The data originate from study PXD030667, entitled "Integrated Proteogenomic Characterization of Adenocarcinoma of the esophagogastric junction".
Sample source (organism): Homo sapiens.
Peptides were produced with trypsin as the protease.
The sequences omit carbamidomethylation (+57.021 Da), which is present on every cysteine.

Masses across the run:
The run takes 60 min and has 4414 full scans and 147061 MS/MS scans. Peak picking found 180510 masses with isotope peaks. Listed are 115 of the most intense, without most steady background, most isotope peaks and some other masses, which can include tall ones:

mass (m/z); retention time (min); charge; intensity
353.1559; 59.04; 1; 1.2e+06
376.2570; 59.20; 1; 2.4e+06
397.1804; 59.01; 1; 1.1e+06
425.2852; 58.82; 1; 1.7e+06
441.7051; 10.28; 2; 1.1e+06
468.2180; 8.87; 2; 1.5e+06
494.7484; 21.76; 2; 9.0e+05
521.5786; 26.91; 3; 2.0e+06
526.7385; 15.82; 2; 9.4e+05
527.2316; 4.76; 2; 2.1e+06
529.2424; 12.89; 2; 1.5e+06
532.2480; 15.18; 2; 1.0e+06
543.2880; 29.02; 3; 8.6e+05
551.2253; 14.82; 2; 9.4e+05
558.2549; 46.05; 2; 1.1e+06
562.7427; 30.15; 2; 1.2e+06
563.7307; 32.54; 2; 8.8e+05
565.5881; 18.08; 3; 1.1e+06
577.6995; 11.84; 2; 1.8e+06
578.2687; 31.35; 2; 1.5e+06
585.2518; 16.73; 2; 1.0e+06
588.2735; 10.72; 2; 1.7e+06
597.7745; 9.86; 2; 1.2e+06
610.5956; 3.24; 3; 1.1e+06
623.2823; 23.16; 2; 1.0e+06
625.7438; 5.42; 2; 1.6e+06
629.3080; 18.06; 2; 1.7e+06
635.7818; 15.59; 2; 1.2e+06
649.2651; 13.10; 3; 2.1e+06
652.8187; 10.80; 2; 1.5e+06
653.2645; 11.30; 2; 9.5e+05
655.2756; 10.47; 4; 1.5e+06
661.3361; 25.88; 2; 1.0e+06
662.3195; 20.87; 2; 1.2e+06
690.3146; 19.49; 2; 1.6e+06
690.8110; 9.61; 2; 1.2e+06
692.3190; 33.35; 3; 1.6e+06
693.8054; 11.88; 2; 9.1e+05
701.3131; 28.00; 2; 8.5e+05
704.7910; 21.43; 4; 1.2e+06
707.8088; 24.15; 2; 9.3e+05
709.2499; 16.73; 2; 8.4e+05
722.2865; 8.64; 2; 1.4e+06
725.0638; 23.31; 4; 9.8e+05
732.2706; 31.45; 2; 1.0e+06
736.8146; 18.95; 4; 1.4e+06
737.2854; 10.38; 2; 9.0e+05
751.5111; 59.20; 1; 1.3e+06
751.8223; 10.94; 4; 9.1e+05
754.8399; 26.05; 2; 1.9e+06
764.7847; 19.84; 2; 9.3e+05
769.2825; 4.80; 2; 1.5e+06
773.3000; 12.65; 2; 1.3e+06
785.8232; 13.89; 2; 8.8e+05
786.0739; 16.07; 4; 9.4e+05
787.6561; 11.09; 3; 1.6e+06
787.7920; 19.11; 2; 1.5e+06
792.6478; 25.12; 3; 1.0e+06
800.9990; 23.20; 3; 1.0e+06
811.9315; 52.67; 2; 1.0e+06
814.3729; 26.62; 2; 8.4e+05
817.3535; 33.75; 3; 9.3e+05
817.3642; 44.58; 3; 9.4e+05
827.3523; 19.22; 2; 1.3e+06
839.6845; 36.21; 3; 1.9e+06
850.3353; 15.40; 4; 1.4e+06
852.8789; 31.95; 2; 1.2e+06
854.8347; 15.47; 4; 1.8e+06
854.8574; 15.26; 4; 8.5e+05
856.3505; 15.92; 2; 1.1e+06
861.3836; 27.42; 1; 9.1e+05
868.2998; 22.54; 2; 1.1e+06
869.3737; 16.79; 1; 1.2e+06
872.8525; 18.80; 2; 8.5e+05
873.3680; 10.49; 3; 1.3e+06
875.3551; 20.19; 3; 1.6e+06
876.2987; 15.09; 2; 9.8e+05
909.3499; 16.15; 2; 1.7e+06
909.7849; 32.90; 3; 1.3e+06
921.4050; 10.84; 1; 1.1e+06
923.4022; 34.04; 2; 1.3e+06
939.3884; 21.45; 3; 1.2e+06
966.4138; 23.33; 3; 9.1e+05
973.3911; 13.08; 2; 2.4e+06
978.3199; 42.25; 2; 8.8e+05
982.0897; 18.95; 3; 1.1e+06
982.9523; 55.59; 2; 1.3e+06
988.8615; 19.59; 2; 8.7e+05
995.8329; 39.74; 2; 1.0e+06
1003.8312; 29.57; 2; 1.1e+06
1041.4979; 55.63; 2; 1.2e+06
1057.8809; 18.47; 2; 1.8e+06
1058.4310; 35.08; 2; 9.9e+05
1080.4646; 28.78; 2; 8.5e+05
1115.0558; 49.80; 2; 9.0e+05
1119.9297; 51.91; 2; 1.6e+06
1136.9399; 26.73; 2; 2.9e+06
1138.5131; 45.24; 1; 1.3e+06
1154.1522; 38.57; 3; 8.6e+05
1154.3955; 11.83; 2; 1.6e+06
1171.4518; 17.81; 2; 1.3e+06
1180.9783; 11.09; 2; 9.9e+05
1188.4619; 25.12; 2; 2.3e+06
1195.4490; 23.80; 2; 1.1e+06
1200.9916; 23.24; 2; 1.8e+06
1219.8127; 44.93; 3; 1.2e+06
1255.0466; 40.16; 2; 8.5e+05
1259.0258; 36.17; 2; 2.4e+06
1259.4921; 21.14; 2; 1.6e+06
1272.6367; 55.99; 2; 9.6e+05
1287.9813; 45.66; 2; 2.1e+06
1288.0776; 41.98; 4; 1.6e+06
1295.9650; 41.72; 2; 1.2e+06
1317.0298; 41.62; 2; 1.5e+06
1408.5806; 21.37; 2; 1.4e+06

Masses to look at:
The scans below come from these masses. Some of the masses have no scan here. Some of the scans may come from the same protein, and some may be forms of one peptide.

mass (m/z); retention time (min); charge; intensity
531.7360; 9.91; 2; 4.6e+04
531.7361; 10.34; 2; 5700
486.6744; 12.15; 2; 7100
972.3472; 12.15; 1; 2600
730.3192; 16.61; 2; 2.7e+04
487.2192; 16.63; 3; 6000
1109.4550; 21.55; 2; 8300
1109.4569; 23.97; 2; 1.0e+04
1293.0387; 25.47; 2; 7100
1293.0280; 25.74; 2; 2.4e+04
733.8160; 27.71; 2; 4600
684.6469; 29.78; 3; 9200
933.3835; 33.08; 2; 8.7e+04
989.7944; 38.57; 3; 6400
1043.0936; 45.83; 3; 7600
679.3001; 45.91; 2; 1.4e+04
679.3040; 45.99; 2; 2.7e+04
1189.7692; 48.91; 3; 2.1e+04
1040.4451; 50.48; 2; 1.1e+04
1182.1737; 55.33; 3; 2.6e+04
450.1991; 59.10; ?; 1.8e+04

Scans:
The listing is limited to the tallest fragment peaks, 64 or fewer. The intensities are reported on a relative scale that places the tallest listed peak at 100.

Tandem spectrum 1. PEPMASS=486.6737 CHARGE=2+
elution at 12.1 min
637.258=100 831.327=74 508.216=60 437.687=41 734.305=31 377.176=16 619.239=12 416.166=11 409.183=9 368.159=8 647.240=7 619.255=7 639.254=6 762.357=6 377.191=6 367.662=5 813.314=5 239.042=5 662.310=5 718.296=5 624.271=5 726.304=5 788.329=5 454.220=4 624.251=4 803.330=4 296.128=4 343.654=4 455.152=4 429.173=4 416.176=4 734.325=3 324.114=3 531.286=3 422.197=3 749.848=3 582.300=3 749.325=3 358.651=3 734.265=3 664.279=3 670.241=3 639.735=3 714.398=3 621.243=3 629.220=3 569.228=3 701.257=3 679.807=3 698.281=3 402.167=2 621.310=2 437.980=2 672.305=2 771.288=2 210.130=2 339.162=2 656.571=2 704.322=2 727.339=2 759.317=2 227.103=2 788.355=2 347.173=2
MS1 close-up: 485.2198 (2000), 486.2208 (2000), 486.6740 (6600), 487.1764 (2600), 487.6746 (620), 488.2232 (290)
Possible identities:
1. AS(+79.97)PEMSDR (prob. 0.98)
Protein: ELKS/Rab6-interacting/CAST family member 1 (ERC1, Q8IUD2)
Peak annotations:
377.176	y3 +SDR
508.216	y4 +M
637.258	y5 +E
734.305	y6 +P
367.662	y6²⁺
239.042	b2 +AS(+79.97)
358.651	y6-H2O²⁺
803.330	y7-H3PO4
402.167	y7-H3PO4²⁺
437.687	precursor-H3PO4²⁺
227.103	int. PE

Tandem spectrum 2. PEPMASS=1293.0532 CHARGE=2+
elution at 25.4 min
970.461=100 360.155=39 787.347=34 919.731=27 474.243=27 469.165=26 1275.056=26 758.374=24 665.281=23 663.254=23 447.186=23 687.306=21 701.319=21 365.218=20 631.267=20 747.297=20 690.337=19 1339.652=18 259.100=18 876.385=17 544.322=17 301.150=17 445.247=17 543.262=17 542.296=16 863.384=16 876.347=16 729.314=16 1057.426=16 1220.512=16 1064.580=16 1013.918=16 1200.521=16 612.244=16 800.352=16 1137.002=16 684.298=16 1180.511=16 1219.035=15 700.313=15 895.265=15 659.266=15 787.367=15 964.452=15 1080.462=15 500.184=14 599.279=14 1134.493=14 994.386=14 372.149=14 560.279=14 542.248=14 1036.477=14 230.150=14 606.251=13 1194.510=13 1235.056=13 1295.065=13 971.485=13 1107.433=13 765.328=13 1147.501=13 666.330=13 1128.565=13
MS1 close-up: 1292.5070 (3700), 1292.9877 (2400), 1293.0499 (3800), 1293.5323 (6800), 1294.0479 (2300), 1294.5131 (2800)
Possible identities:
1. TNSGISSASGGSTEPTT(+79.97)PDSERPAQA (prob. 0.10)
2. TNSGISSAS(+79.97)GGSTEPTTPDSERPAQA (prob. 0.10)
3. TNSGISSASGGST(+79.97)EPTTPDSERPAQA (prob. 0.05)
4. TNSGISSASGGS(+79.97)TEPTTPDSERPAQA (prob. 0.05)
Positional isomers that this scan does not fully resolve.
Protein: Ral GTPase-activating protein subunit beta (RALGAPB, Q86X10), if the peptide is right
Peak annotations (top candidate):
542.296	y5
758.374	y7 +SE
970.461	y9 +PD
360.155	b4
964.452	y20-H3PO4²⁺
542.248	b6-H2O
700.313	b8-H2O
701.319	b8-NH3
787.367	b9-H2O

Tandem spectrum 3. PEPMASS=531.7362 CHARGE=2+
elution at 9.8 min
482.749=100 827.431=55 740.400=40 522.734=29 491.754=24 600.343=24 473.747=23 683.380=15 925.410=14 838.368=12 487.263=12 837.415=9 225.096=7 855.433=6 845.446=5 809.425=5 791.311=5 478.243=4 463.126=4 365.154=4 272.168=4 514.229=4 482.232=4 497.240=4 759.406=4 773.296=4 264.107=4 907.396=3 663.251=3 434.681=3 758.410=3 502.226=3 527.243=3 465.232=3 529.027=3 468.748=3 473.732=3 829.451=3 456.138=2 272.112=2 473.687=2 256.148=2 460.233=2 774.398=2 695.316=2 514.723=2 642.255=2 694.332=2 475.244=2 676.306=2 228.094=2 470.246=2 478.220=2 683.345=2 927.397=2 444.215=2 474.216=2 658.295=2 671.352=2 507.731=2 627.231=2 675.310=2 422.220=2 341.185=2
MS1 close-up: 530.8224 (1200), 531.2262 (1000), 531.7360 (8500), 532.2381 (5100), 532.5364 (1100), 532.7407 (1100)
Possible identities:
1. HSGT(+79.97)ISQPR (prob. 0.99)
Protein: Bridge-like lipid transfer protein family member 2 (BLTP2, Q14667)
Peak annotations:
272.168	y2 +PR
487.263	y4 +SQ
600.343	y5 +I
838.368	y7 +GT(+79.97)
925.410	y8 +S
225.096	b2 +HS
463.126	b4 +GT(+79.97)
663.251	b6 +IS
791.311	b7 +Q
683.380	y6-H3PO4
740.400	y7-H3PO4
827.431	y8-H3PO4
907.396	y8-H2O
264.107	b3-H2O
365.154	b4-H3PO4
478.243	b5-H3PO4
773.296	b7-H2O
482.749	precursor-H3PO4²⁺
522.734	precursor-H2O²⁺

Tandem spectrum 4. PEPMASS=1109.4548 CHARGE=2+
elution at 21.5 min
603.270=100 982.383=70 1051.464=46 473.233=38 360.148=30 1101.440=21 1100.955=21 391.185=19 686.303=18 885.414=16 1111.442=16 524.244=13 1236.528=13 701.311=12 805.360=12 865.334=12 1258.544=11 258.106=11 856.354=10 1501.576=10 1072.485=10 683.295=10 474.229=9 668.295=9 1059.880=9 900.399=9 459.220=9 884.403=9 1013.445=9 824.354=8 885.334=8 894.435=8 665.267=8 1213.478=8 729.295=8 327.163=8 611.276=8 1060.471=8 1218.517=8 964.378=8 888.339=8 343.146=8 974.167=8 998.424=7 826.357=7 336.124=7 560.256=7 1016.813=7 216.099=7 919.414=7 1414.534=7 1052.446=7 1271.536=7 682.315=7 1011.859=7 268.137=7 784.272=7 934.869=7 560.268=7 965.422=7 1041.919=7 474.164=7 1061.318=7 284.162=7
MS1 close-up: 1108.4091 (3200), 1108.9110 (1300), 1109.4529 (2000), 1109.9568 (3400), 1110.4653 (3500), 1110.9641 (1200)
Possible identities:
1. TNSGISSASGGSTEPTT(+79.97)PDSER (prob. 0.98)
Protein: Ral GTPase-activating protein subunit beta (RALGAPB, Q86X10)
Peak annotations:
603.270	y5
784.272	y6 +T(+79.97)
885.334	y7 +T
982.383	y8 +P
1111.442	y9 +E
216.099	b2 +TN
360.148	b4 +SG
473.233	b5 +I
560.268	b6 +S
805.360	b9 +SAS
919.414	b11 +GG
1236.528	b14 +STE
686.303	y6-H3PO4
884.403	y8-H3PO4
964.378	y8-H2O
1013.445	y9-H3PO4
1258.544	y12-H3PO4
824.354	y17-H3PO4²⁺
701.311	b8-NH3
1218.517	b14-H2O
1060.471	precursor-H3PO4²⁺
1100.955	precursor-NH3²⁺

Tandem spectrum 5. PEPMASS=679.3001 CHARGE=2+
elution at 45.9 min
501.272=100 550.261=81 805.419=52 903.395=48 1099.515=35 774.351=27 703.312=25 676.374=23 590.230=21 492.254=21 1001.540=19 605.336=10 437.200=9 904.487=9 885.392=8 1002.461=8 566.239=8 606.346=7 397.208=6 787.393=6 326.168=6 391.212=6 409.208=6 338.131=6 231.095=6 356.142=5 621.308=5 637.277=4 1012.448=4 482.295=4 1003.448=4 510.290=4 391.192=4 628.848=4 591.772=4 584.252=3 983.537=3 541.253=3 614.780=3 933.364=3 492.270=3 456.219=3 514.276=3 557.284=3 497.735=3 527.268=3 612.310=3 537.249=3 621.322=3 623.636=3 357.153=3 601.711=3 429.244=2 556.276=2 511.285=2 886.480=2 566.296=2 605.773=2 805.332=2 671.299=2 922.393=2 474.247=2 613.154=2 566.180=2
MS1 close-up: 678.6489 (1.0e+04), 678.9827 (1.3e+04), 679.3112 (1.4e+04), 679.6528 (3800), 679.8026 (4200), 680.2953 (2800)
Possible identities:
1. EEPVEALTFS(+79.97)R (prob. 0.90)
2. EEPVEALT(+79.97)FSR (prob. 0.10)
Positional isomers that this scan does not fully resolve.
Protein: Latent-transforming growth factor beta-binding protein 1 (LTBP1, Q14766)
Peak annotations (top candidate):
590.230	y4
703.312	y5 +L
774.351	y6 +A
903.395	y7 +E
1002.461	y8 +V
1099.515	y9 +P
550.261	y9²⁺
614.780	y10²⁺ +E
356.142	b3 +EEP
584.252	b5 +VE
391.212	y3-H3PO4
492.254	y4-H3PO4
605.336	y5-H3PO4
676.374	y6-H3PO4
805.419	y7-H3PO4
885.392	y7-H2O
904.487	y8-H3PO4
1001.540	y9-H3PO4
501.272	y9-H3PO4²⁺
541.253	y9-H2O²⁺
605.773	y10-H2O²⁺
338.131	b3-H2O
437.200	b4-H2O
566.239	b5-H2O
637.277	b6-H2O
231.095	a2
326.168	int. EPV
397.208	int. PVEA
510.290	int. PVEAL

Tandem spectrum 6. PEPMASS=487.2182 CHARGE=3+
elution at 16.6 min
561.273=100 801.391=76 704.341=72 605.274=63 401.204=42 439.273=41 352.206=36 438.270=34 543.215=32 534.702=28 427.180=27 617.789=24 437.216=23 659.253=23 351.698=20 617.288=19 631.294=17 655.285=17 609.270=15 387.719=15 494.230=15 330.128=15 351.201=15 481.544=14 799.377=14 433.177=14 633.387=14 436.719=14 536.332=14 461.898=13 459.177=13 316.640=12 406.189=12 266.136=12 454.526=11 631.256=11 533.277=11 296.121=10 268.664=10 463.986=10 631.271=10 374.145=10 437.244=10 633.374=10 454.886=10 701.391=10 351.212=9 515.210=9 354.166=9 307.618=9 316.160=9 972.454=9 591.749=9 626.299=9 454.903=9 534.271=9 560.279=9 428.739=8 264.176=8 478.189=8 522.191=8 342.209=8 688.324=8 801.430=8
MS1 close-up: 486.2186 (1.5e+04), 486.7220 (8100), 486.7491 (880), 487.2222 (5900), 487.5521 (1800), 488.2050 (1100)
Possible identities:
1. KS(+79.97)PEHPVDDIDK (prob. 0.99)
Protein: Bridge-like lipid transfer protein family member 2 (BLTP2, Q14667)
Peak annotations:
605.274	y5
704.341	y6 +V
801.391	y7 +P
401.204	y7²⁺
522.191	b4
659.253	b5 +H
330.128	b5²⁺
543.215	b9²⁺
617.288	y11-H3PO4²⁺
561.273	b5-H3PO4
436.719	b8-H3PO4²⁺
494.230	b9-H3PO4²⁺
534.702	b9-NH3²⁺
631.256	a5
481.544	precursor-NH3³⁺
427.180	int. PVDD
560.279	int. PEHPV
655.285	int. PVDDID
617.789	y11-H3PO4²⁺+i

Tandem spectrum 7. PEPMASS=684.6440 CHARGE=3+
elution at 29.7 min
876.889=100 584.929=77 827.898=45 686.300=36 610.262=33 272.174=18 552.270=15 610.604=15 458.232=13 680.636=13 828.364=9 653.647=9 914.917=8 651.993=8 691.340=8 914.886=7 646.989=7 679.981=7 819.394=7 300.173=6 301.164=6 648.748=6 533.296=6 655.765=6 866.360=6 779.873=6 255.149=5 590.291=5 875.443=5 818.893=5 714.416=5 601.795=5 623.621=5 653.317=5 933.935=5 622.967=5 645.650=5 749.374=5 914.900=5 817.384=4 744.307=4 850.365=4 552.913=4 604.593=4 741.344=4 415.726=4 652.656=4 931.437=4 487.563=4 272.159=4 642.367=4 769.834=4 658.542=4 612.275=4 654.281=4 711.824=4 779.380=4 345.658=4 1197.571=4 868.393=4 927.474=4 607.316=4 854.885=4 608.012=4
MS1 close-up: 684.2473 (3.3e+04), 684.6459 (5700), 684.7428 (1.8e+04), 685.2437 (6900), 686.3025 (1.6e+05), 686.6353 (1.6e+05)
Possible identities:
1. WLPVQES(+79.97)STDDKKPGER (prob. 0.40)
2. WLPVQESS(+79.97)TDDKKPGER (prob. 0.30)
3. WLPVQESST(+79.97)DDKKPGER (prob. 0.20)
Positional isomers that this scan does not fully resolve.
Protein: Signal peptidase complex subunit 1 (SPCS1, Q9Y6A9)
Peak annotations (top candidate):
458.232	y4
714.416	y6 +KK
828.364	y14²⁺
876.889	y15²⁺ +P
584.929	y15³⁺
300.173	b2 +WL
769.834	y13-H2O²⁺
779.380	y14-H3PO4²⁺
827.898	y15-H3PO4²⁺
607.316	b5-NH3
272.174	a2
651.993	precursor-H3PO4³⁺

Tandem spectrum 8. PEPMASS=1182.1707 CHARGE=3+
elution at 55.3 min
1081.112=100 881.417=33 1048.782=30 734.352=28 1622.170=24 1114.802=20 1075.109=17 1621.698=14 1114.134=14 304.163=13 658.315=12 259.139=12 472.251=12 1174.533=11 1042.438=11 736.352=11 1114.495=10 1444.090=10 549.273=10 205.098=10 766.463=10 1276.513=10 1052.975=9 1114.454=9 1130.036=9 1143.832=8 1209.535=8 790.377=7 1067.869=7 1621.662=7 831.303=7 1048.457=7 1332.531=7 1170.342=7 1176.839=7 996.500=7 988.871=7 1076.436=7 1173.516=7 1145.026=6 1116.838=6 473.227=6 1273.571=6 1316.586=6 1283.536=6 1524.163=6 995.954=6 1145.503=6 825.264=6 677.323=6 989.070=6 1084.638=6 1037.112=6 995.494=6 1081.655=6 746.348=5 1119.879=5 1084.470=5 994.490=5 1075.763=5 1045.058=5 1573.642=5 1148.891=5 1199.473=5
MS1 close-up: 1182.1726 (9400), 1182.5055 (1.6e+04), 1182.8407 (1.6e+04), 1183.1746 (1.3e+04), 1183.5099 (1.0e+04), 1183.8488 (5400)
Possible identities:
1. GFVPAGESSS(+79.97)EAGGENYKDADECLLFGQEICK (prob. 0.35)
2. GFVPAGESS(+79.97)SEAGGENYKDADECLLFGQEICK (prob. 0.30)
3. GFVPAGES(+79.97)SSEAGGENYKDADECLLFGQEICK (prob. 0.20)
Positional isomers that this scan does not fully resolve.
Protein: Latent-transforming growth factor beta-binding protein 1 (LTBP1, Q14766)
Peak annotations (top candidate):
549.273	y4
677.323	y5 +Q
734.352	y6 +G
881.417	y7 +F
994.490	y8 +L
1145.026	y19²⁺
1173.516	y20²⁺ +G
1273.571	y22²⁺ +EA
1444.090	y25²⁺ +SSS(+79.97)
1081.112	y29³⁺
1114.134	y30³⁺ +V
205.098	b2 +GF
304.163	b3 +V
472.251	b5 +PA
658.315	b7 +GE
1199.473	b12
1332.531	b25²⁺
1621.698	y30-H3PO4²⁺
1621.662	b17-H3PO4
1283.536	b25-H3PO4²⁺
995.494	y8+i
996.500	y8+2i

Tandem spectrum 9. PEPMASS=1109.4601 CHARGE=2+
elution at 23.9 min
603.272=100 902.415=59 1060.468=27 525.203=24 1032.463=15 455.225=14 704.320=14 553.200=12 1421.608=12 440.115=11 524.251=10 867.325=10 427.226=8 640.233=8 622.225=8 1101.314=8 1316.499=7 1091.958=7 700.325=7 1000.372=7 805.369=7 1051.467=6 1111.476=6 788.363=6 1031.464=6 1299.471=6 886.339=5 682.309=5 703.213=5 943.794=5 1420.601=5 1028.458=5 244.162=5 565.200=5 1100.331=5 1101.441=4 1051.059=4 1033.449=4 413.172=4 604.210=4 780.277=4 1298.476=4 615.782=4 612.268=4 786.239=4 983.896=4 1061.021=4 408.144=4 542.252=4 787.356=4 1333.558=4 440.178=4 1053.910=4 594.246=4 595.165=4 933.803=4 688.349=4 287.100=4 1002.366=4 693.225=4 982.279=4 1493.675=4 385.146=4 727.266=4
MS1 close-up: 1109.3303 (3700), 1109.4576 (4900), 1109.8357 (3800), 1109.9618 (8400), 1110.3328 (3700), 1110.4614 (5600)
Possible identities:
1. T(+79.97)NSGISSASGGSTEPTTPDSER (prob. 0.65)
2. TNS(+79.97)GISSASGGSTEPTTPDSER (prob. 0.35)
Positional isomers that this scan does not fully resolve.
Protein: Ral GTPase-activating protein subunit beta (RALGAPB, Q86X10)
Peak annotations (top candidate):
603.272	y5
704.320	y6 +T
805.369	y7 +T
902.415	y8 +P
1031.464	y9 +E
1420.601	y14
440.115	b4
553.200	b5 +I
640.233	b6 +S
727.266	b7 +S
1316.499	b14
455.225	b5-H3PO4
542.252	b6-H3PO4
622.225	b6-H2O
700.325	b8-H3PO4
787.356	b9-H3PO4
867.325	b9-H2O
1298.476	b14-H2O
1299.471	b14-NH3
525.203	a5
1060.468	precursor-H3PO4²⁺

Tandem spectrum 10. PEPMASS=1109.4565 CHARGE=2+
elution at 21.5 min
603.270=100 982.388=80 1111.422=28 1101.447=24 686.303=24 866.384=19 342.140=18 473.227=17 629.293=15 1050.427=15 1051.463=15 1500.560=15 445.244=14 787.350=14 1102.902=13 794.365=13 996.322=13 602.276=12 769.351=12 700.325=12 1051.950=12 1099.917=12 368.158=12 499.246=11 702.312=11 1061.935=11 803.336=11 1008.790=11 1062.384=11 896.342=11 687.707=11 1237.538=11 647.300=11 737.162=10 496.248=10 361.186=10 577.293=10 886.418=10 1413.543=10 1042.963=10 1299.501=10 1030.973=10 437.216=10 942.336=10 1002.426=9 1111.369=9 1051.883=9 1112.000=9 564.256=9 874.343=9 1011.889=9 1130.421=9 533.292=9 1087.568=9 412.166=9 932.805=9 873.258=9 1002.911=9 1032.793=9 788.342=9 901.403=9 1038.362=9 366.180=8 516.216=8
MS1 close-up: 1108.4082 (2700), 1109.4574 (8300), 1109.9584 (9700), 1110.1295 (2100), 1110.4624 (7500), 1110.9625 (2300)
The same precursor as scan 4 and at about the same time. The peaks in common include that scan's b5, y5, y8 and y9.
Possible identities:
1. TNSGISSASGGSTEPTT(+79.97)PDSER (prob. 0.85)
Protein: Ral GTPase-activating protein subunit beta (RALGAPB, Q86X10)
Peak annotations:
603.270	y5
982.388	y8 +PTT(+79.97)
1111.422	y9 +E
1299.501	y11 +ST
1413.543	y13 +GG
1500.560	y14 +S
473.227	b5
647.300	b7 +SS
686.303	y6-H3PO4
1050.427	y21-NH3²⁺
342.140	b4-H2O
629.293	b7-H2O
700.325	b8-H2O
787.350	b9-H2O
788.342	b9-NH3
901.403	b11-H2O

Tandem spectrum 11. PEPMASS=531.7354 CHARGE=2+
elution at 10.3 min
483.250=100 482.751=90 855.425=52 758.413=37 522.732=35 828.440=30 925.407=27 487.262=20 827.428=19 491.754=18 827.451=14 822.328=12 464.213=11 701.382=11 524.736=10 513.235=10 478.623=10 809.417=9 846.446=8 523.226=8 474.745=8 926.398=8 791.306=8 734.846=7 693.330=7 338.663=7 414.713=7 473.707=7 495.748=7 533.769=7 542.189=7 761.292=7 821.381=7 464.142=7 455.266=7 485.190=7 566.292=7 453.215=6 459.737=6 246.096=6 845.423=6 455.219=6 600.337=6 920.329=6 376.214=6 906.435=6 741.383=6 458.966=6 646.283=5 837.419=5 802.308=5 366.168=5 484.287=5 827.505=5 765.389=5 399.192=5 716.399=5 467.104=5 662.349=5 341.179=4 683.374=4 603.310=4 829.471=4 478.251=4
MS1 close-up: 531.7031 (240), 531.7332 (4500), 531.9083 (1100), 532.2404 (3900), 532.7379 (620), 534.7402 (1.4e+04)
Same precursor as scan 3 and at about the same time. A modification may sit on another residue here, which would move the fragments between the two sites. The peaks in common include scan 3's b7, y4, y5 and y8.
Possible identities:
1. HS(+79.97)GTISQPR (prob. 0.99)
Protein: Bridge-like lipid transfer protein family member 2 (BLTP2, Q14667)
Peak annotations:
487.262	y4
600.337	y5 +I
701.382	y6 +T
758.413	y7 +G
925.407	y8 +S(+79.97)
791.306	b7
683.374	y6-H2O
741.383	y7-NH3
827.428	y8-H3PO4
693.330	b7-H3PO4
482.751	precursor-H3PO4²⁺
522.732	precursor-H2O²⁺
523.226	precursor-NH3²⁺
483.250	precursor-H3PO4²⁺+i

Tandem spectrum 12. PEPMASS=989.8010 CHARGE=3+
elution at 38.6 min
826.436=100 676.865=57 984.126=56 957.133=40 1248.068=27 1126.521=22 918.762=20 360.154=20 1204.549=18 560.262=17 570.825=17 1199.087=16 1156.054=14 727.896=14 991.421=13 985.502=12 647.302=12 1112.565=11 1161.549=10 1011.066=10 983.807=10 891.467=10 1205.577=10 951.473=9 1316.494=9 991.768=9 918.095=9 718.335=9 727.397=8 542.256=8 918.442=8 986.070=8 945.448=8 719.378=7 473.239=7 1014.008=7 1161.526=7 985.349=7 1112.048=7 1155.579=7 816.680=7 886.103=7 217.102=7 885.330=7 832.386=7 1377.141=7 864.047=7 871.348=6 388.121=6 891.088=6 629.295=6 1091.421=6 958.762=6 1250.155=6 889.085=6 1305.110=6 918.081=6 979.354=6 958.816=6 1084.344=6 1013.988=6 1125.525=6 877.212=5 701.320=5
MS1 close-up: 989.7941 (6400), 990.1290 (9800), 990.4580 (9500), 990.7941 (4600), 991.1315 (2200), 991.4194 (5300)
Relative to scan 4, this peptide measures about 749.49 Da heavier. The peaks in common include scan 4's b4, b5 and b6.
Possible identities:
1. TNSGISSAS(+79.97)GGSTEPTTPDSERPAQALLR (prob. 0.50)
2. TNSGISSASGGS(+79.97)TEPTTPDSERPAQALLR (prob. 0.25)
3. TNSGISSASGGST(+79.97)EPTTPDSERPAQALLR (prob. 0.10)
Positional isomers that this scan does not fully resolve.
Protein: Ral GTPase-activating protein subunit beta (RALGAPB, Q86X10)
Peak annotations (top candidate):
570.825	y10²⁺
676.865	y12²⁺ +PD
727.397	y13²⁺ +T
826.436	y15²⁺ +PT
1125.525	y21²⁺
1204.549	y23²⁺ +SA
1248.068	y24²⁺ +S
889.085	y26³⁺ +GI
918.095	y27³⁺ +S
360.154	b4
473.239	b5 +I
560.262	b6 +S
647.302	b7 +S
718.335	b8 +A
885.330	b9 +S(+79.97)
1316.494	b14
1112.048	y22-H3PO4²⁺
1155.579	y23-H3PO4²⁺
1199.087	y24-H3PO4²⁺
542.256	b6-H2O
629.295	b7-H2O
957.133	precursor-H3PO4³⁺
984.126	precursor-NH3³⁺
727.896	y13²⁺+i

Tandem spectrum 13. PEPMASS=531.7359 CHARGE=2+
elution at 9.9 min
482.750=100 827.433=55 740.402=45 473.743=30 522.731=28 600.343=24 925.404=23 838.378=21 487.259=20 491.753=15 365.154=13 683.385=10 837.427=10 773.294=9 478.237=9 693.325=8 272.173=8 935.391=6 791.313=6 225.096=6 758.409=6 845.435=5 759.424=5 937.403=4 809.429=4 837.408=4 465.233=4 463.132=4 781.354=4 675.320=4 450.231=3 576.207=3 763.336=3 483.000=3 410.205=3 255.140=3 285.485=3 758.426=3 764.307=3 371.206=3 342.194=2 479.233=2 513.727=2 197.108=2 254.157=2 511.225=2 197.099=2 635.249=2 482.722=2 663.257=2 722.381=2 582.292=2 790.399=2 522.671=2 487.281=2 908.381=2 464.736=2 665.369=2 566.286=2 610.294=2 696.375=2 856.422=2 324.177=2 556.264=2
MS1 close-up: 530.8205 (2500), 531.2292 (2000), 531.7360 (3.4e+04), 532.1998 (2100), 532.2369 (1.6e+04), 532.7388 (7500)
Same precursor as scan 3 and at about the same time. Recurring here: that scan's b4, b6, b7, y2, y4, y5, y7 and y8.
Possible identities:
1. HSGT(+79.97)ISQPR (prob. 0.99)
Protein: Bridge-like lipid transfer protein family member 2 (BLTP2, Q14667)
Peak annotations:
272.173	y2 +PR
487.259	y4 +SQ
600.343	y5 +I
781.354	y6 +T(+79.97)
838.378	y7 +G
925.404	y8 +S
225.096	b2 +HS
463.132	b4 +GT(+79.97)
576.207	b5 +I
663.257	b6 +S
791.313	b7 +Q
255.140	y2-NH3
683.385	y6-H3PO4
763.336	y6-H2O
342.194	y6-H3PO4²⁺
740.402	y7-H3PO4
827.433	y8-H3PO4
908.381	y8-NH3
365.154	b4-H3PO4
478.237	b5-H3PO4
693.325	b7-H3PO4
773.294	b7-H2O
790.399	b8-H3PO4
197.099	a2
635.249	a6
482.750	precursor-H3PO4²⁺
522.731	precursor-H2O²⁺

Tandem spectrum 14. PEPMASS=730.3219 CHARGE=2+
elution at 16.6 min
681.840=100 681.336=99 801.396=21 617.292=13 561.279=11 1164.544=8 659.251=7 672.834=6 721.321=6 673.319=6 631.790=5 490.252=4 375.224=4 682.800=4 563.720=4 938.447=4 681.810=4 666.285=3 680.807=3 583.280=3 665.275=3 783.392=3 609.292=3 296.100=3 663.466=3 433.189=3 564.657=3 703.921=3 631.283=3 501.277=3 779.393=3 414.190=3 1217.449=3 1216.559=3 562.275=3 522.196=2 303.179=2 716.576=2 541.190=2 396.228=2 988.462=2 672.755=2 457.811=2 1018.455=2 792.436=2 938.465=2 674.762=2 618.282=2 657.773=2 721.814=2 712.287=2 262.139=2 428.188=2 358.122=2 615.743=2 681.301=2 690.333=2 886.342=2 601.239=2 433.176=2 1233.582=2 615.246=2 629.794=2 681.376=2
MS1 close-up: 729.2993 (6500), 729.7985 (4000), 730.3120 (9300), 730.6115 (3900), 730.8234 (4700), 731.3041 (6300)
Same neutral mass as scan 6, at another charge and at about the same time. Shared peaks include that scan's b4, b5 and y7.
Possible identities:
1. KS(+79.97)PEHPVDDIDK (prob. 0.99)
Protein: Bridge-like lipid transfer protein family member 2 (BLTP2, Q14667)
Peak annotations:
262.139	y2 +DK
375.224	y3 +I
490.252	y4 +D
801.396	y7 +PVD
938.465	y8 +H
1164.544	y10 +PE
666.285	y11²⁺ +S(+79.97)
296.100	b2 +KS(+79.97)
522.196	b4 +PE
659.251	b5 +H
428.188	b7²⁺ +PV
783.392	y7-H2O
1233.582	y11-H3PO4
617.292	y11-H3PO4²⁺
657.773	y11-NH3²⁺
561.279	b5-H3PO4
681.336	precursor-H3PO4²⁺
721.321	precursor-H2O²⁺
721.814	precursor-NH3²⁺
681.840	precursor-H3PO4²⁺+i

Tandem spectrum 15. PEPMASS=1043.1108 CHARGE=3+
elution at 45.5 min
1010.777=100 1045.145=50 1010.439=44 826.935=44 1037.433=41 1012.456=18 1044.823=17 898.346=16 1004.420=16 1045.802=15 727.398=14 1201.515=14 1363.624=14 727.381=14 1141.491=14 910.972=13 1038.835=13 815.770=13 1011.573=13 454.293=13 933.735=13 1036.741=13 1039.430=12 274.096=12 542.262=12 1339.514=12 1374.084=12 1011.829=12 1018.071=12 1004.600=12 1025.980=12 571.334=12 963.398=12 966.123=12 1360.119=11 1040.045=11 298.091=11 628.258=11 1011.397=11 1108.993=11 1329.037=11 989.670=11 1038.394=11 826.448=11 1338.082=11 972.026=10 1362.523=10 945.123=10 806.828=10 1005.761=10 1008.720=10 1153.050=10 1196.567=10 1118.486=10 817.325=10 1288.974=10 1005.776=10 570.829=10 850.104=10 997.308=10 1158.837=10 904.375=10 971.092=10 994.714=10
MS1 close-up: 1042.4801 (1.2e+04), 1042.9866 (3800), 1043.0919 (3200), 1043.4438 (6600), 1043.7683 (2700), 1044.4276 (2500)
Possible identities: none found

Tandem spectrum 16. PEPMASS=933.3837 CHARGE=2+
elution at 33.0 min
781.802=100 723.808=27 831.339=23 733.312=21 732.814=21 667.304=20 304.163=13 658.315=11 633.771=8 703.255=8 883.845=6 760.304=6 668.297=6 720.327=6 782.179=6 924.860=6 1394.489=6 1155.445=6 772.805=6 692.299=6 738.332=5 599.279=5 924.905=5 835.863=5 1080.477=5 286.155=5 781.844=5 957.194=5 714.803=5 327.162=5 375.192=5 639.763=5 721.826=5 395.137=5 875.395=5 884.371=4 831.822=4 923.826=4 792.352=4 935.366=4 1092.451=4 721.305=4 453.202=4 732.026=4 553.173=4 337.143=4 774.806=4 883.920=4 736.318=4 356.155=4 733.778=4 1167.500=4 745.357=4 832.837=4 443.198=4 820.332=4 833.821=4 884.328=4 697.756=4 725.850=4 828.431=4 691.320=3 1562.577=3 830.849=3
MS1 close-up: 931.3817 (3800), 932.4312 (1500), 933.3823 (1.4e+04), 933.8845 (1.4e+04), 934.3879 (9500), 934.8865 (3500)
Possible identities:
1. GFVPAGESS(+79.97)SEAGGENYK (prob. 0.40)
2. GFVPAGESSS(+79.97)EAGGENYK (prob. 0.35)
3. GFVPAGES(+79.97)SSEAGGENYK (prob. 0.15)
Positional isomers that this scan does not fully resolve.
Protein: Latent-transforming growth factor beta-binding protein 1 (LTBP1, Q14766)
Peak annotations (top candidate):
667.304	y6
738.332	y7 +A
1394.489	y13
697.756	y13²⁺
1562.577	y15 +PA
781.802	y15²⁺
831.339	y16²⁺ +V
304.163	b3 +GFV
658.315	b7
745.357	b8 +S
720.327	y7-H2O
721.305	y7-NH3
732.814	y15-H3PO4²⁺
772.805	y15-H2O²⁺
286.155	b3-H2O
924.860	precursor-NH3²⁺
733.312	y15-H3PO4²⁺+i

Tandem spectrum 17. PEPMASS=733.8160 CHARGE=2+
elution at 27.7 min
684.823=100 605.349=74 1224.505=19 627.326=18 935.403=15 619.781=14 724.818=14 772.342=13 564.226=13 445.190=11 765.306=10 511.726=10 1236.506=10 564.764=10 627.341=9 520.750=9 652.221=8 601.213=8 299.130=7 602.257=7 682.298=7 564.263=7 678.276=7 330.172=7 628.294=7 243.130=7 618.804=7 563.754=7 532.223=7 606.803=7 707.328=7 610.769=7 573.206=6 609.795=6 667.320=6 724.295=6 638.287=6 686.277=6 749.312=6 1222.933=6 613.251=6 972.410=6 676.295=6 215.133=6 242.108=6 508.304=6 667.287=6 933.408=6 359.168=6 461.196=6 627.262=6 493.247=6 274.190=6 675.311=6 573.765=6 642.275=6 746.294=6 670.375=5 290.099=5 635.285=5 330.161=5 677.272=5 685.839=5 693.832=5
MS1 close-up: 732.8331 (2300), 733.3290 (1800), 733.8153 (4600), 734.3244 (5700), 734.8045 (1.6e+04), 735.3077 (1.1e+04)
Possible identities:
1. LESDSYS(+79.97)PPHVR (prob. 0.95)
Protein: Ral GTPase-activating protein subunit beta (RALGAPB, Q86X10)
Peak annotations:
274.190	y2 +VR
508.304	y4 +PH
605.349	y5 +P
772.342	y6 +S(+79.97)
935.403	y7 +Y
511.726	y8²⁺ +S
1224.505	y10 +SD
677.272	y11²⁺ +E
243.130	b2 +LE
330.161	b3 +S
445.190	b4 +D
532.223	b5 +S
628.294	y11-H3PO4²⁺
684.823	precursor-H3PO4²⁺
724.818	precursor-H2O²⁺
290.099	int. SDS

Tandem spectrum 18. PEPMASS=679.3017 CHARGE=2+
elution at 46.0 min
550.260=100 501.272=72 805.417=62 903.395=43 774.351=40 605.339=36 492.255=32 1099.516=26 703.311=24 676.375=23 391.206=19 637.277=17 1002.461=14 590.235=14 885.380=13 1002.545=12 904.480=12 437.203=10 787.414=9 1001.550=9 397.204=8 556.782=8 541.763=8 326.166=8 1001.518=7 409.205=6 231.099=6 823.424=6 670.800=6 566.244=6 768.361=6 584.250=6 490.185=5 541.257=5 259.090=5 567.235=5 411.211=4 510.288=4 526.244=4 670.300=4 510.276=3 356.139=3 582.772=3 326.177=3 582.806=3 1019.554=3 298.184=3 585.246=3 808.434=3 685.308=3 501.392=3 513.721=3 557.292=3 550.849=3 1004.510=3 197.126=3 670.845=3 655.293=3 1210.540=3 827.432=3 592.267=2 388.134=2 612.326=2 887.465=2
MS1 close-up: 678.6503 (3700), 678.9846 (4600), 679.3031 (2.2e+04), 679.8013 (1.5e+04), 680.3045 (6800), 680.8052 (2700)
Same precursor as scan 5 and at about the same time. Recurring here: scan 5's b5, y4, y5, y6, y7, y8, y9 and y9²⁺.
Possible identities:
1. EEPVEALTFS(+79.97)R (prob. 0.95)
Protein: Latent-transforming growth factor beta-binding protein 1 (LTBP1, Q14766)
Peak annotations:
590.235	y4
703.311	y5 +L
774.351	y6 +A
903.395	y7 +E
1002.461	y8 +V
1099.516	y9 +P
550.260	y9²⁺
259.090	b2 +EE
356.139	b3 +P
584.250	b5 +VE
655.293	b6 +A
391.206	y3-H3PO4
492.255	y4-H3PO4
605.339	y5-H3PO4
685.308	y5-H2O
676.375	y6-H3PO4
805.417	y7-H3PO4
885.380	y7-H2O
904.480	y8-H3PO4
1001.550	y9-H3PO4
501.272	y9-H3PO4²⁺
541.257	y9-H2O²⁺
1210.540	y10-H2O
437.203	b4-H2O
566.244	b5-H2O
637.277	b6-H2O
231.099	a2
670.300	precursor-H2O²⁺
670.800	precursor-NH3²⁺
197.126	int. PV
397.204	int. PVEA
510.288	int. PVEAL

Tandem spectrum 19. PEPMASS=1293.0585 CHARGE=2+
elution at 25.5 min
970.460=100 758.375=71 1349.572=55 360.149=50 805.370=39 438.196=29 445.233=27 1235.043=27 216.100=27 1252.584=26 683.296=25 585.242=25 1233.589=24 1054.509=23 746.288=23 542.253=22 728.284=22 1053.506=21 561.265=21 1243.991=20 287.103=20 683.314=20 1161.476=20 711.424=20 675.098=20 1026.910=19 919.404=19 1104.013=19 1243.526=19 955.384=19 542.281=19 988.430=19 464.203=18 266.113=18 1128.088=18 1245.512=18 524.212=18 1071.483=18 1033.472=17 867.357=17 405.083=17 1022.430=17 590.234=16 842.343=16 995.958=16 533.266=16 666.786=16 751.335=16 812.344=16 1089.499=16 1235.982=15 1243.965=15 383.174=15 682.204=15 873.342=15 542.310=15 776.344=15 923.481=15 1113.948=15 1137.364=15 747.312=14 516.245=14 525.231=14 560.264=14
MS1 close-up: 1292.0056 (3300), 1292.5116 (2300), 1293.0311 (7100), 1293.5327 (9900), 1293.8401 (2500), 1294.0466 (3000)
Against scan 4, the neutral mass is about 367.21 Da heavier. Recurring here: scan 4's b2, b4, b6, b9 and b11. Shifted by that mass: that scan's y5 to 970.460 (y9 here), y8 to 1349.572 (y12 here).
Possible identities:
1. TNSGISSASGGSTEPTT(+79.97)PDSERPAQA (prob. 0.75)
2. TNSGISSASGGSTEPT(+79.97)TPDSERPAQA (prob. 0.05)
Positional isomers that this scan does not fully resolve.
Protein: Ral GTPase-activating protein subunit beta (RALGAPB, Q86X10)
Peak annotations (top candidate):
542.310	y5
758.375	y7 +SE
970.460	y9 +PD
1349.572	y12 +PTT(+79.97)
216.100	b2 +TN
360.149	b4 +SG
560.264	b6 +IS
805.370	b9 +SAS
919.404	b11 +GG
1053.506	y10-H3PO4
542.253	b6-H2O
988.430	b12-H2O
1089.499	b13-H2O
1054.509	y10-H3PO4+i

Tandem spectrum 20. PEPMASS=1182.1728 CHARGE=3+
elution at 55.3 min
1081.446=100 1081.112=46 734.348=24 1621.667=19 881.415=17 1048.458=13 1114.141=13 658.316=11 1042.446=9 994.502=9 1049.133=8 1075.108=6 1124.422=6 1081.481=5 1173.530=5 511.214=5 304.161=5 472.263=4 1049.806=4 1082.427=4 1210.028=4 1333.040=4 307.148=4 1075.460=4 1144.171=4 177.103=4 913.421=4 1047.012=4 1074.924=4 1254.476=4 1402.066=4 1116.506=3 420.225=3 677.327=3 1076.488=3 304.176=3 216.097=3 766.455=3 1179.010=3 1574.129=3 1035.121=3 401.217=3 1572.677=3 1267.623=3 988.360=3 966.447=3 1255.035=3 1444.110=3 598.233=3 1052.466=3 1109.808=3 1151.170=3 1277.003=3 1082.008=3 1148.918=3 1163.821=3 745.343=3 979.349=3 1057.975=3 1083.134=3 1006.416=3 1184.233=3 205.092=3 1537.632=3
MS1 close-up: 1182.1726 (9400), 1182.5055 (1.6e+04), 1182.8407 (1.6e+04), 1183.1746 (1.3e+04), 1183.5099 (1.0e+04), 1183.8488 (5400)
Possible identities:
1. GFVPAGESSS(+79.97)EAGGENYKDADECLLFGQEICK (prob. 0.40)
2. GFVPAGESS(+79.97)SEAGGENYKDADECLLFGQEICK (prob. 0.40)
3. GFVPAGES(+79.97)SSEAGGENYKDADECLLFGQEICK (prob. 0.10)
4. GFVPAGESSSEAGGENY(+79.97)KDADECLLFGQEICK (prob. 0.05)
Positional isomers that this scan does not fully resolve.
Protein: Latent-transforming growth factor beta-binding protein 1 (LTBP1, Q14766)
Peak annotations (top candidate):
307.148	y2 +CK
420.225	y3 +I
677.327	y5 +QE
734.348	y6 +G
881.415	y7 +F
994.502	y8 +L
1267.623	y10 +CL
913.421	y15²⁺
1116.506	y18²⁺ +ENY
1173.530	y20²⁺ +GG
1444.110	y25²⁺
1081.112	y29³⁺
1114.141	y30³⁺ +V
304.161	b3 +GFV
401.217	b4 +P
472.263	b5 +A
658.316	b7 +GE
745.343	b8 +S
1074.924	b21²⁺
1621.667	b17-H3PO4
177.103	a2
1081.446	y29³⁺+i

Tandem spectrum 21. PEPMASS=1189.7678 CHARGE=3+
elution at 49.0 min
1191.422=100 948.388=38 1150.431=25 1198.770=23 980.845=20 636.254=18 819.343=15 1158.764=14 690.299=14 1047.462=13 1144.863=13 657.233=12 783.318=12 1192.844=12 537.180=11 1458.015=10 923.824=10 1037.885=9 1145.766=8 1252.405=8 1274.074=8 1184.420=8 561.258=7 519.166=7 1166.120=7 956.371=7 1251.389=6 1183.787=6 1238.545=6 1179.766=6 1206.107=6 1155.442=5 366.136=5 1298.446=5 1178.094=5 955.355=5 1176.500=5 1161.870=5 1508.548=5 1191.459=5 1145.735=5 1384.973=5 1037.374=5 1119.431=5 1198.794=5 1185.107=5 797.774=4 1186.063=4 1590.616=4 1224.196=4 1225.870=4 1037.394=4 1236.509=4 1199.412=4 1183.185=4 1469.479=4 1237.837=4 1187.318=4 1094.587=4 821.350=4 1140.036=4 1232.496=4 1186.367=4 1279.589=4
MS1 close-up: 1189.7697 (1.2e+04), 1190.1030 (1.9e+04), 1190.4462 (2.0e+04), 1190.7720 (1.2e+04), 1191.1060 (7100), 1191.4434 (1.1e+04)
Possible identities:
1. KSSSGNENDEQDSDNANMSTQS(+79.97)PVSS(+79.97)EEYDR (prob. 0.20)
2. KSSSGNENDEQDSDNANMSTQS(+79.97)PVS(+79.97)SEEYDR (prob. 0.15)
Positional isomers that this scan does not fully resolve.
Protein: Leucine-rich repeat and calponin homology domain-containing protein 2 (LRCH2, Q5VUJ6), if the peptide is right
Peak annotations (top candidate):
980.845	y16²⁺
561.258	b6
690.299	b7 +E

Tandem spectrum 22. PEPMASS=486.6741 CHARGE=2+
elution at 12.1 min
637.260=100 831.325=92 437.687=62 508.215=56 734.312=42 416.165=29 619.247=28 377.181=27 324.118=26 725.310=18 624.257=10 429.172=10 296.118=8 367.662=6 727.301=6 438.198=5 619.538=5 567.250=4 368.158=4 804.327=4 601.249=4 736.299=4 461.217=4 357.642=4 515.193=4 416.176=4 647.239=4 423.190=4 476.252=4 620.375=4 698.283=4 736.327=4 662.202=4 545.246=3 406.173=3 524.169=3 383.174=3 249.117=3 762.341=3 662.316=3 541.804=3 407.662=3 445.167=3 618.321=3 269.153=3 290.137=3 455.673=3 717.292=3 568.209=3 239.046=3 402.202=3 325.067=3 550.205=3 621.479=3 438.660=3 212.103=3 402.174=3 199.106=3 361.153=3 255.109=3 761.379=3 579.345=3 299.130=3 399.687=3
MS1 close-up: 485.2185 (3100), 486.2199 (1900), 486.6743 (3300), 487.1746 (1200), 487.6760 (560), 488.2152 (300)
The same precursor as scan 1 and at about the same time. The peaks in common include scan 1's b2, y3, y4, y5, y6 and y6²⁺.
Possible identities:
1. AS(+79.97)PEMSDR (prob. 0.98)
Protein: ELKS/Rab6-interacting/CAST family member 1 (ERC1, Q8IUD2)
Peak annotations:
377.181	y3 +SDR
508.215	y4 +M
637.260	y5 +E
734.312	y6 +P
367.662	y6²⁺
239.046	b2 +AS(+79.97)
619.247	y5-H2O
717.292	y6-NH3
402.174	y7-H3PO4²⁺
437.687	precursor-H3PO4²⁺

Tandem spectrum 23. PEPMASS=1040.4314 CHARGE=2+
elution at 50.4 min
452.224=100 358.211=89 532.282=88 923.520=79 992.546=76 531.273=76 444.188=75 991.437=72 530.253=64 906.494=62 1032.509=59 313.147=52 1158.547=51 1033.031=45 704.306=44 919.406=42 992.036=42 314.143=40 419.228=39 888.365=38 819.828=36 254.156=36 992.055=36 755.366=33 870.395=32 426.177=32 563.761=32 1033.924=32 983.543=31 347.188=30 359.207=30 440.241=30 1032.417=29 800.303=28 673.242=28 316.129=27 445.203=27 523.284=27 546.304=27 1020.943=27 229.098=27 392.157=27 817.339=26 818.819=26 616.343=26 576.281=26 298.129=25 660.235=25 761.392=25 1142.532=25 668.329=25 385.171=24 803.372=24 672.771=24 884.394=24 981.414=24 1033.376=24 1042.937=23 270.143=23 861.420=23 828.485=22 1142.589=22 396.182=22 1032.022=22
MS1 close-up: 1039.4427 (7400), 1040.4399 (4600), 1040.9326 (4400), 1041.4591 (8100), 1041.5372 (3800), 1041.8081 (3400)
Possible identities:
1. MPSQPLTDS(+79.97)MEDFYPNK (prob. 0.80)
2. MPSQPLT(+79.97)DSMEDFYPNK (prob. 0.05)
Positional isomers that this scan does not fully resolve.
Protein: Leucine-rich repeat and calponin homology domain-containing protein 2 (LRCH2, Q5VUJ6)
Peak annotations (top candidate):
358.211	y3 +PNK
668.329	y5 +FY
818.819	y13²⁺
229.098	b2 +MP
316.129	b3 +S
444.188	b4 +Q
755.366	b7 +PLT
870.395	b8 +D
426.177	b4-H2O
991.437	precursor-H3PO4²⁺

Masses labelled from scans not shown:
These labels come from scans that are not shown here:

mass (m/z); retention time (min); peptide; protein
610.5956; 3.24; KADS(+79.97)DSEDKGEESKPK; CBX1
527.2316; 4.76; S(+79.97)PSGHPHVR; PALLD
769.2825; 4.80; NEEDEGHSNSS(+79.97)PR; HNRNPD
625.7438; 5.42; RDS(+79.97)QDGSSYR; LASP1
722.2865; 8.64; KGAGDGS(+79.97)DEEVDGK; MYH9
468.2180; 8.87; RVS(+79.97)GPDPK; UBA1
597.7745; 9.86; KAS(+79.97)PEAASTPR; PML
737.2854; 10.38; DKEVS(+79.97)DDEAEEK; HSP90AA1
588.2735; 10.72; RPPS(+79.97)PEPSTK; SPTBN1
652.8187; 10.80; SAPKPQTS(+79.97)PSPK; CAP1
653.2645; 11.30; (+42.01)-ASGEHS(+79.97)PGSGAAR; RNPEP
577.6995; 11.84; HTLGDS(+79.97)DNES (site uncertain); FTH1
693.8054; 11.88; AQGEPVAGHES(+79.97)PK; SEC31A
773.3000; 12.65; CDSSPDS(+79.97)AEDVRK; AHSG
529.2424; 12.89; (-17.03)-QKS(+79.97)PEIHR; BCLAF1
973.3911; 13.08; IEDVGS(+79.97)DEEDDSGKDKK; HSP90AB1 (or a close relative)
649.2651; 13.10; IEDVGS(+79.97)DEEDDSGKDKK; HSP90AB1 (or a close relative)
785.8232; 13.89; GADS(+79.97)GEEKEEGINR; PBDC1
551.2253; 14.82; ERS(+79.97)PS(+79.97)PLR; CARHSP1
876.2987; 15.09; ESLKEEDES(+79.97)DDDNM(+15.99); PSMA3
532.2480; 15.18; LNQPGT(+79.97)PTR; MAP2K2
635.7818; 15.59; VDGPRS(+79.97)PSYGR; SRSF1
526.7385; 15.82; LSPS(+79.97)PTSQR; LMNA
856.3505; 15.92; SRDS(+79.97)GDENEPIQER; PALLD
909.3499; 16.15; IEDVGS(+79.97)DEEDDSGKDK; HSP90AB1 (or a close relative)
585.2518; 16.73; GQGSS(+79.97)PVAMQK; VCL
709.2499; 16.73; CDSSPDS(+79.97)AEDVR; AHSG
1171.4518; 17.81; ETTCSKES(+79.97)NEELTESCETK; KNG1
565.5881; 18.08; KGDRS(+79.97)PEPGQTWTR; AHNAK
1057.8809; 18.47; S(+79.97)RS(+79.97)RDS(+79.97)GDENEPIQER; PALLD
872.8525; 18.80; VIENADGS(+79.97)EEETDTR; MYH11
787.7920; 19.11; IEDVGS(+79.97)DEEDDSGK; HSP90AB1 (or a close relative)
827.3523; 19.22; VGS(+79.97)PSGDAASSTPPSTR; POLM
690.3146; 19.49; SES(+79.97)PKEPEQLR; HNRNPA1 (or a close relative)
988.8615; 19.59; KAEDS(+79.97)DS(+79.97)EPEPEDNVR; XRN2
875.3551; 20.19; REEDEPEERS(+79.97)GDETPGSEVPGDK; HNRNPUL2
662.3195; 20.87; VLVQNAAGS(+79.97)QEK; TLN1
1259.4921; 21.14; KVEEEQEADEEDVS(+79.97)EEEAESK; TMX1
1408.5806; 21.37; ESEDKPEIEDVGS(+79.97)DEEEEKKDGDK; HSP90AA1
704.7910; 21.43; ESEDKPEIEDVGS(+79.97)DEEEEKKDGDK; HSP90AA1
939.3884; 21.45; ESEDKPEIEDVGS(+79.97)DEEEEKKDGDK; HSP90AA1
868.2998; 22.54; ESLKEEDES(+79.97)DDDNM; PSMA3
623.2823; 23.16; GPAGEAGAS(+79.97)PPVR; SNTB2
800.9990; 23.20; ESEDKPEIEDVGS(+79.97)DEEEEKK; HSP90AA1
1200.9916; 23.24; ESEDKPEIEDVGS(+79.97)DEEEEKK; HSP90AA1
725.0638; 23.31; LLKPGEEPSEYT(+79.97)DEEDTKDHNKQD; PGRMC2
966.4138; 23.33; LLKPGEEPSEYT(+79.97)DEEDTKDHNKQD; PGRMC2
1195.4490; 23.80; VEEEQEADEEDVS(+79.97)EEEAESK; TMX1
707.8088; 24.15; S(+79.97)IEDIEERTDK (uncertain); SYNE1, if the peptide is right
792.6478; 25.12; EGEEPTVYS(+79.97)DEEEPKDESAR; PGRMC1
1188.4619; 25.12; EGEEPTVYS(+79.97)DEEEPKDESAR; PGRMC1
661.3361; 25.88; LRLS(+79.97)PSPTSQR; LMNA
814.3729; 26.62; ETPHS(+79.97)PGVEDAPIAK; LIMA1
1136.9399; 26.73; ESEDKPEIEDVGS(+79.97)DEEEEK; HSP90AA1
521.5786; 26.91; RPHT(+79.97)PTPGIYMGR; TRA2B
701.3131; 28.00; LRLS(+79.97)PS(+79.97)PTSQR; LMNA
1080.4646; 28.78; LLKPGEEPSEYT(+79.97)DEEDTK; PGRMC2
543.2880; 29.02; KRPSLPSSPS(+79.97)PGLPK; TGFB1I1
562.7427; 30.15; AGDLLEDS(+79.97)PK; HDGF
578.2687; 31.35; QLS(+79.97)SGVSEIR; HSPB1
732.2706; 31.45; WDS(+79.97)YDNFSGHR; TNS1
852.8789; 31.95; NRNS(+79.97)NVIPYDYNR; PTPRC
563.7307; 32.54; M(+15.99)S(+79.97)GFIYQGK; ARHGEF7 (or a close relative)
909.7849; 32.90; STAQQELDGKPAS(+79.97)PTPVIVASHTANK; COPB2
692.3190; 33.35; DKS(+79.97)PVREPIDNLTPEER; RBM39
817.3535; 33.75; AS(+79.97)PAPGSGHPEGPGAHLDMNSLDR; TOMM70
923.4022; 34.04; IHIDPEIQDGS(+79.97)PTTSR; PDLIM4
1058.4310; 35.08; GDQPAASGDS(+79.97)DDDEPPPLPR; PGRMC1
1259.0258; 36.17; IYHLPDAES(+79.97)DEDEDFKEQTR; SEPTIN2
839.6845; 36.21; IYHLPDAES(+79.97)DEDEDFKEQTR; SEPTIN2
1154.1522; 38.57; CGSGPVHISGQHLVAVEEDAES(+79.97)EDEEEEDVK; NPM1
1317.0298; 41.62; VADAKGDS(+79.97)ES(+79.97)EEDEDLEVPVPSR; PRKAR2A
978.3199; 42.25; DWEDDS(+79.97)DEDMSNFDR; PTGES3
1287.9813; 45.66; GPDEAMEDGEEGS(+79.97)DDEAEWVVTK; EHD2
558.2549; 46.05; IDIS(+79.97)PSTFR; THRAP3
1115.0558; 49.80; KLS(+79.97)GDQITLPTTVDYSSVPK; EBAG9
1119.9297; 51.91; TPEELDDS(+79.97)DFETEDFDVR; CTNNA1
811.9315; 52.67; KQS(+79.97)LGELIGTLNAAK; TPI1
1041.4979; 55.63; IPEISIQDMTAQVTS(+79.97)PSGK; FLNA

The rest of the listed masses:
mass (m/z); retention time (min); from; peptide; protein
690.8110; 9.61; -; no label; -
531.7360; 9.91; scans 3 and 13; HSGT(+79.97)ISQPR; BLTP2
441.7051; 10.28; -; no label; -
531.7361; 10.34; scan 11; HS(+79.97)GTISQPR; BLTP2
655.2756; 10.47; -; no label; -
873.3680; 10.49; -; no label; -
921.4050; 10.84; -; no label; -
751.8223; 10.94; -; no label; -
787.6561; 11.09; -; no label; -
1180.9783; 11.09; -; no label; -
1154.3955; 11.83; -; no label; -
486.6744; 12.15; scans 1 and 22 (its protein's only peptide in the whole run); AS(+79.97)PEMSDR; ERC1 (rests on one peptide)
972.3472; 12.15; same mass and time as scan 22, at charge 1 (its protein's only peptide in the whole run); AS(+79.97)PEMSDR; ERC1 (rests on one peptide)
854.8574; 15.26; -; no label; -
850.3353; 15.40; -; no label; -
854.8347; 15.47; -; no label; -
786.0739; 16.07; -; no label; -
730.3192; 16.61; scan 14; KS(+79.97)PEHPVDDIDK; BLTP2
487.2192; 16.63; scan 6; KS(+79.97)PEHPVDDIDK; BLTP2
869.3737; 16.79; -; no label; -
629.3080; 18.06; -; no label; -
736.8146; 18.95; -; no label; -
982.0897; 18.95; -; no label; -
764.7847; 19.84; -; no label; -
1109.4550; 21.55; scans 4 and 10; TNSGISSASGGSTEPTT(+79.97)PDSER; RALGAPB
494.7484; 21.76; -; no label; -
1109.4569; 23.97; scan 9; T(+79.97)NSGISSASGGSTEPTTPDSER (site uncertain); RALGAPB
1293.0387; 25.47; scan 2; TNSGISSASGGSTEPTT(+79.97)PDSERPAQA (only a guess); RALGAPB, if the peptide is right
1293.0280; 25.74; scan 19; TNSGISSASGGSTEPTT(+79.97)PDSERPAQA (site uncertain); RALGAPB
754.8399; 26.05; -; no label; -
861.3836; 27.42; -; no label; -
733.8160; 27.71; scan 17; LESDSYS(+79.97)PPHVR; RALGAPB
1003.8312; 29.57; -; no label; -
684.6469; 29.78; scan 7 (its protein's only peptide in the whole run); WLPVQES(+79.97)STDDKKPGER (site uncertain); SPCS1 (rests on one peptide)
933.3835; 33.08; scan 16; GFVPAGESS(+79.97)SEAGGENYK (site uncertain); LTBP1
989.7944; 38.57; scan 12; TNSGISSAS(+79.97)GGSTEPTTPDSERPAQALLR (site uncertain); RALGAPB
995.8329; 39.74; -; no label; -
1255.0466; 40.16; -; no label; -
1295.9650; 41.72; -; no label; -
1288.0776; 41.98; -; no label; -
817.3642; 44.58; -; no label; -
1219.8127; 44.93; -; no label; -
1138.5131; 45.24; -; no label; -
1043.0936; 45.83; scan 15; no label; -
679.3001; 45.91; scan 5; EEPVEALTFS(+79.97)R (site uncertain); LTBP1
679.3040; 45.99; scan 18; EEPVEALTFS(+79.97)R; LTBP1
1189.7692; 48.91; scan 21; KSSSGNENDEQDSDNANMSTQS(+79.97)PVSS(+79.97)EEYDR (only a guess); LRCH2, if the peptide is right
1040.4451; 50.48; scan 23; MPSQPLTDS(+79.97)MEDFYPNK (site uncertain); LRCH2
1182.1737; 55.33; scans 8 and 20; GFVPAGESSS(+79.97)EAGGENYKDADECLLFGQEICK (site uncertain); LTBP1
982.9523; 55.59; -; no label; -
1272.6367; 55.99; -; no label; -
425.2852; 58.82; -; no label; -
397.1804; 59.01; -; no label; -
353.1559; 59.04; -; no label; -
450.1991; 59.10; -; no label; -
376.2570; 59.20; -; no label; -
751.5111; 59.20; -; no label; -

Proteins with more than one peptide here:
- Scans 3, 6, 11, 13 and 14: 2 peptides of Bridge-like lipid transfer protein family member 2 (BLTP2, Q14667). These scans cover residues 1266-1274 and 2093-2104 of its 2235 residues.
- Scans 4, 9, 10, 12, 17 and 19: 4 peptides of Ral GTPase-activating protein subunit beta (RALGAPB, Q86X10). These scans cover residues 718-746 and 1447-1458 of its 1494 residues. Scan 2 may belong here too.
- Scans 5, 8, 16, 18 and 20: 3 peptides of Latent-transforming growth factor beta-binding protein 1 (LTBP1, Q14766). These scans cover residues 778-788 and 1406-1437 of its 1721 residues.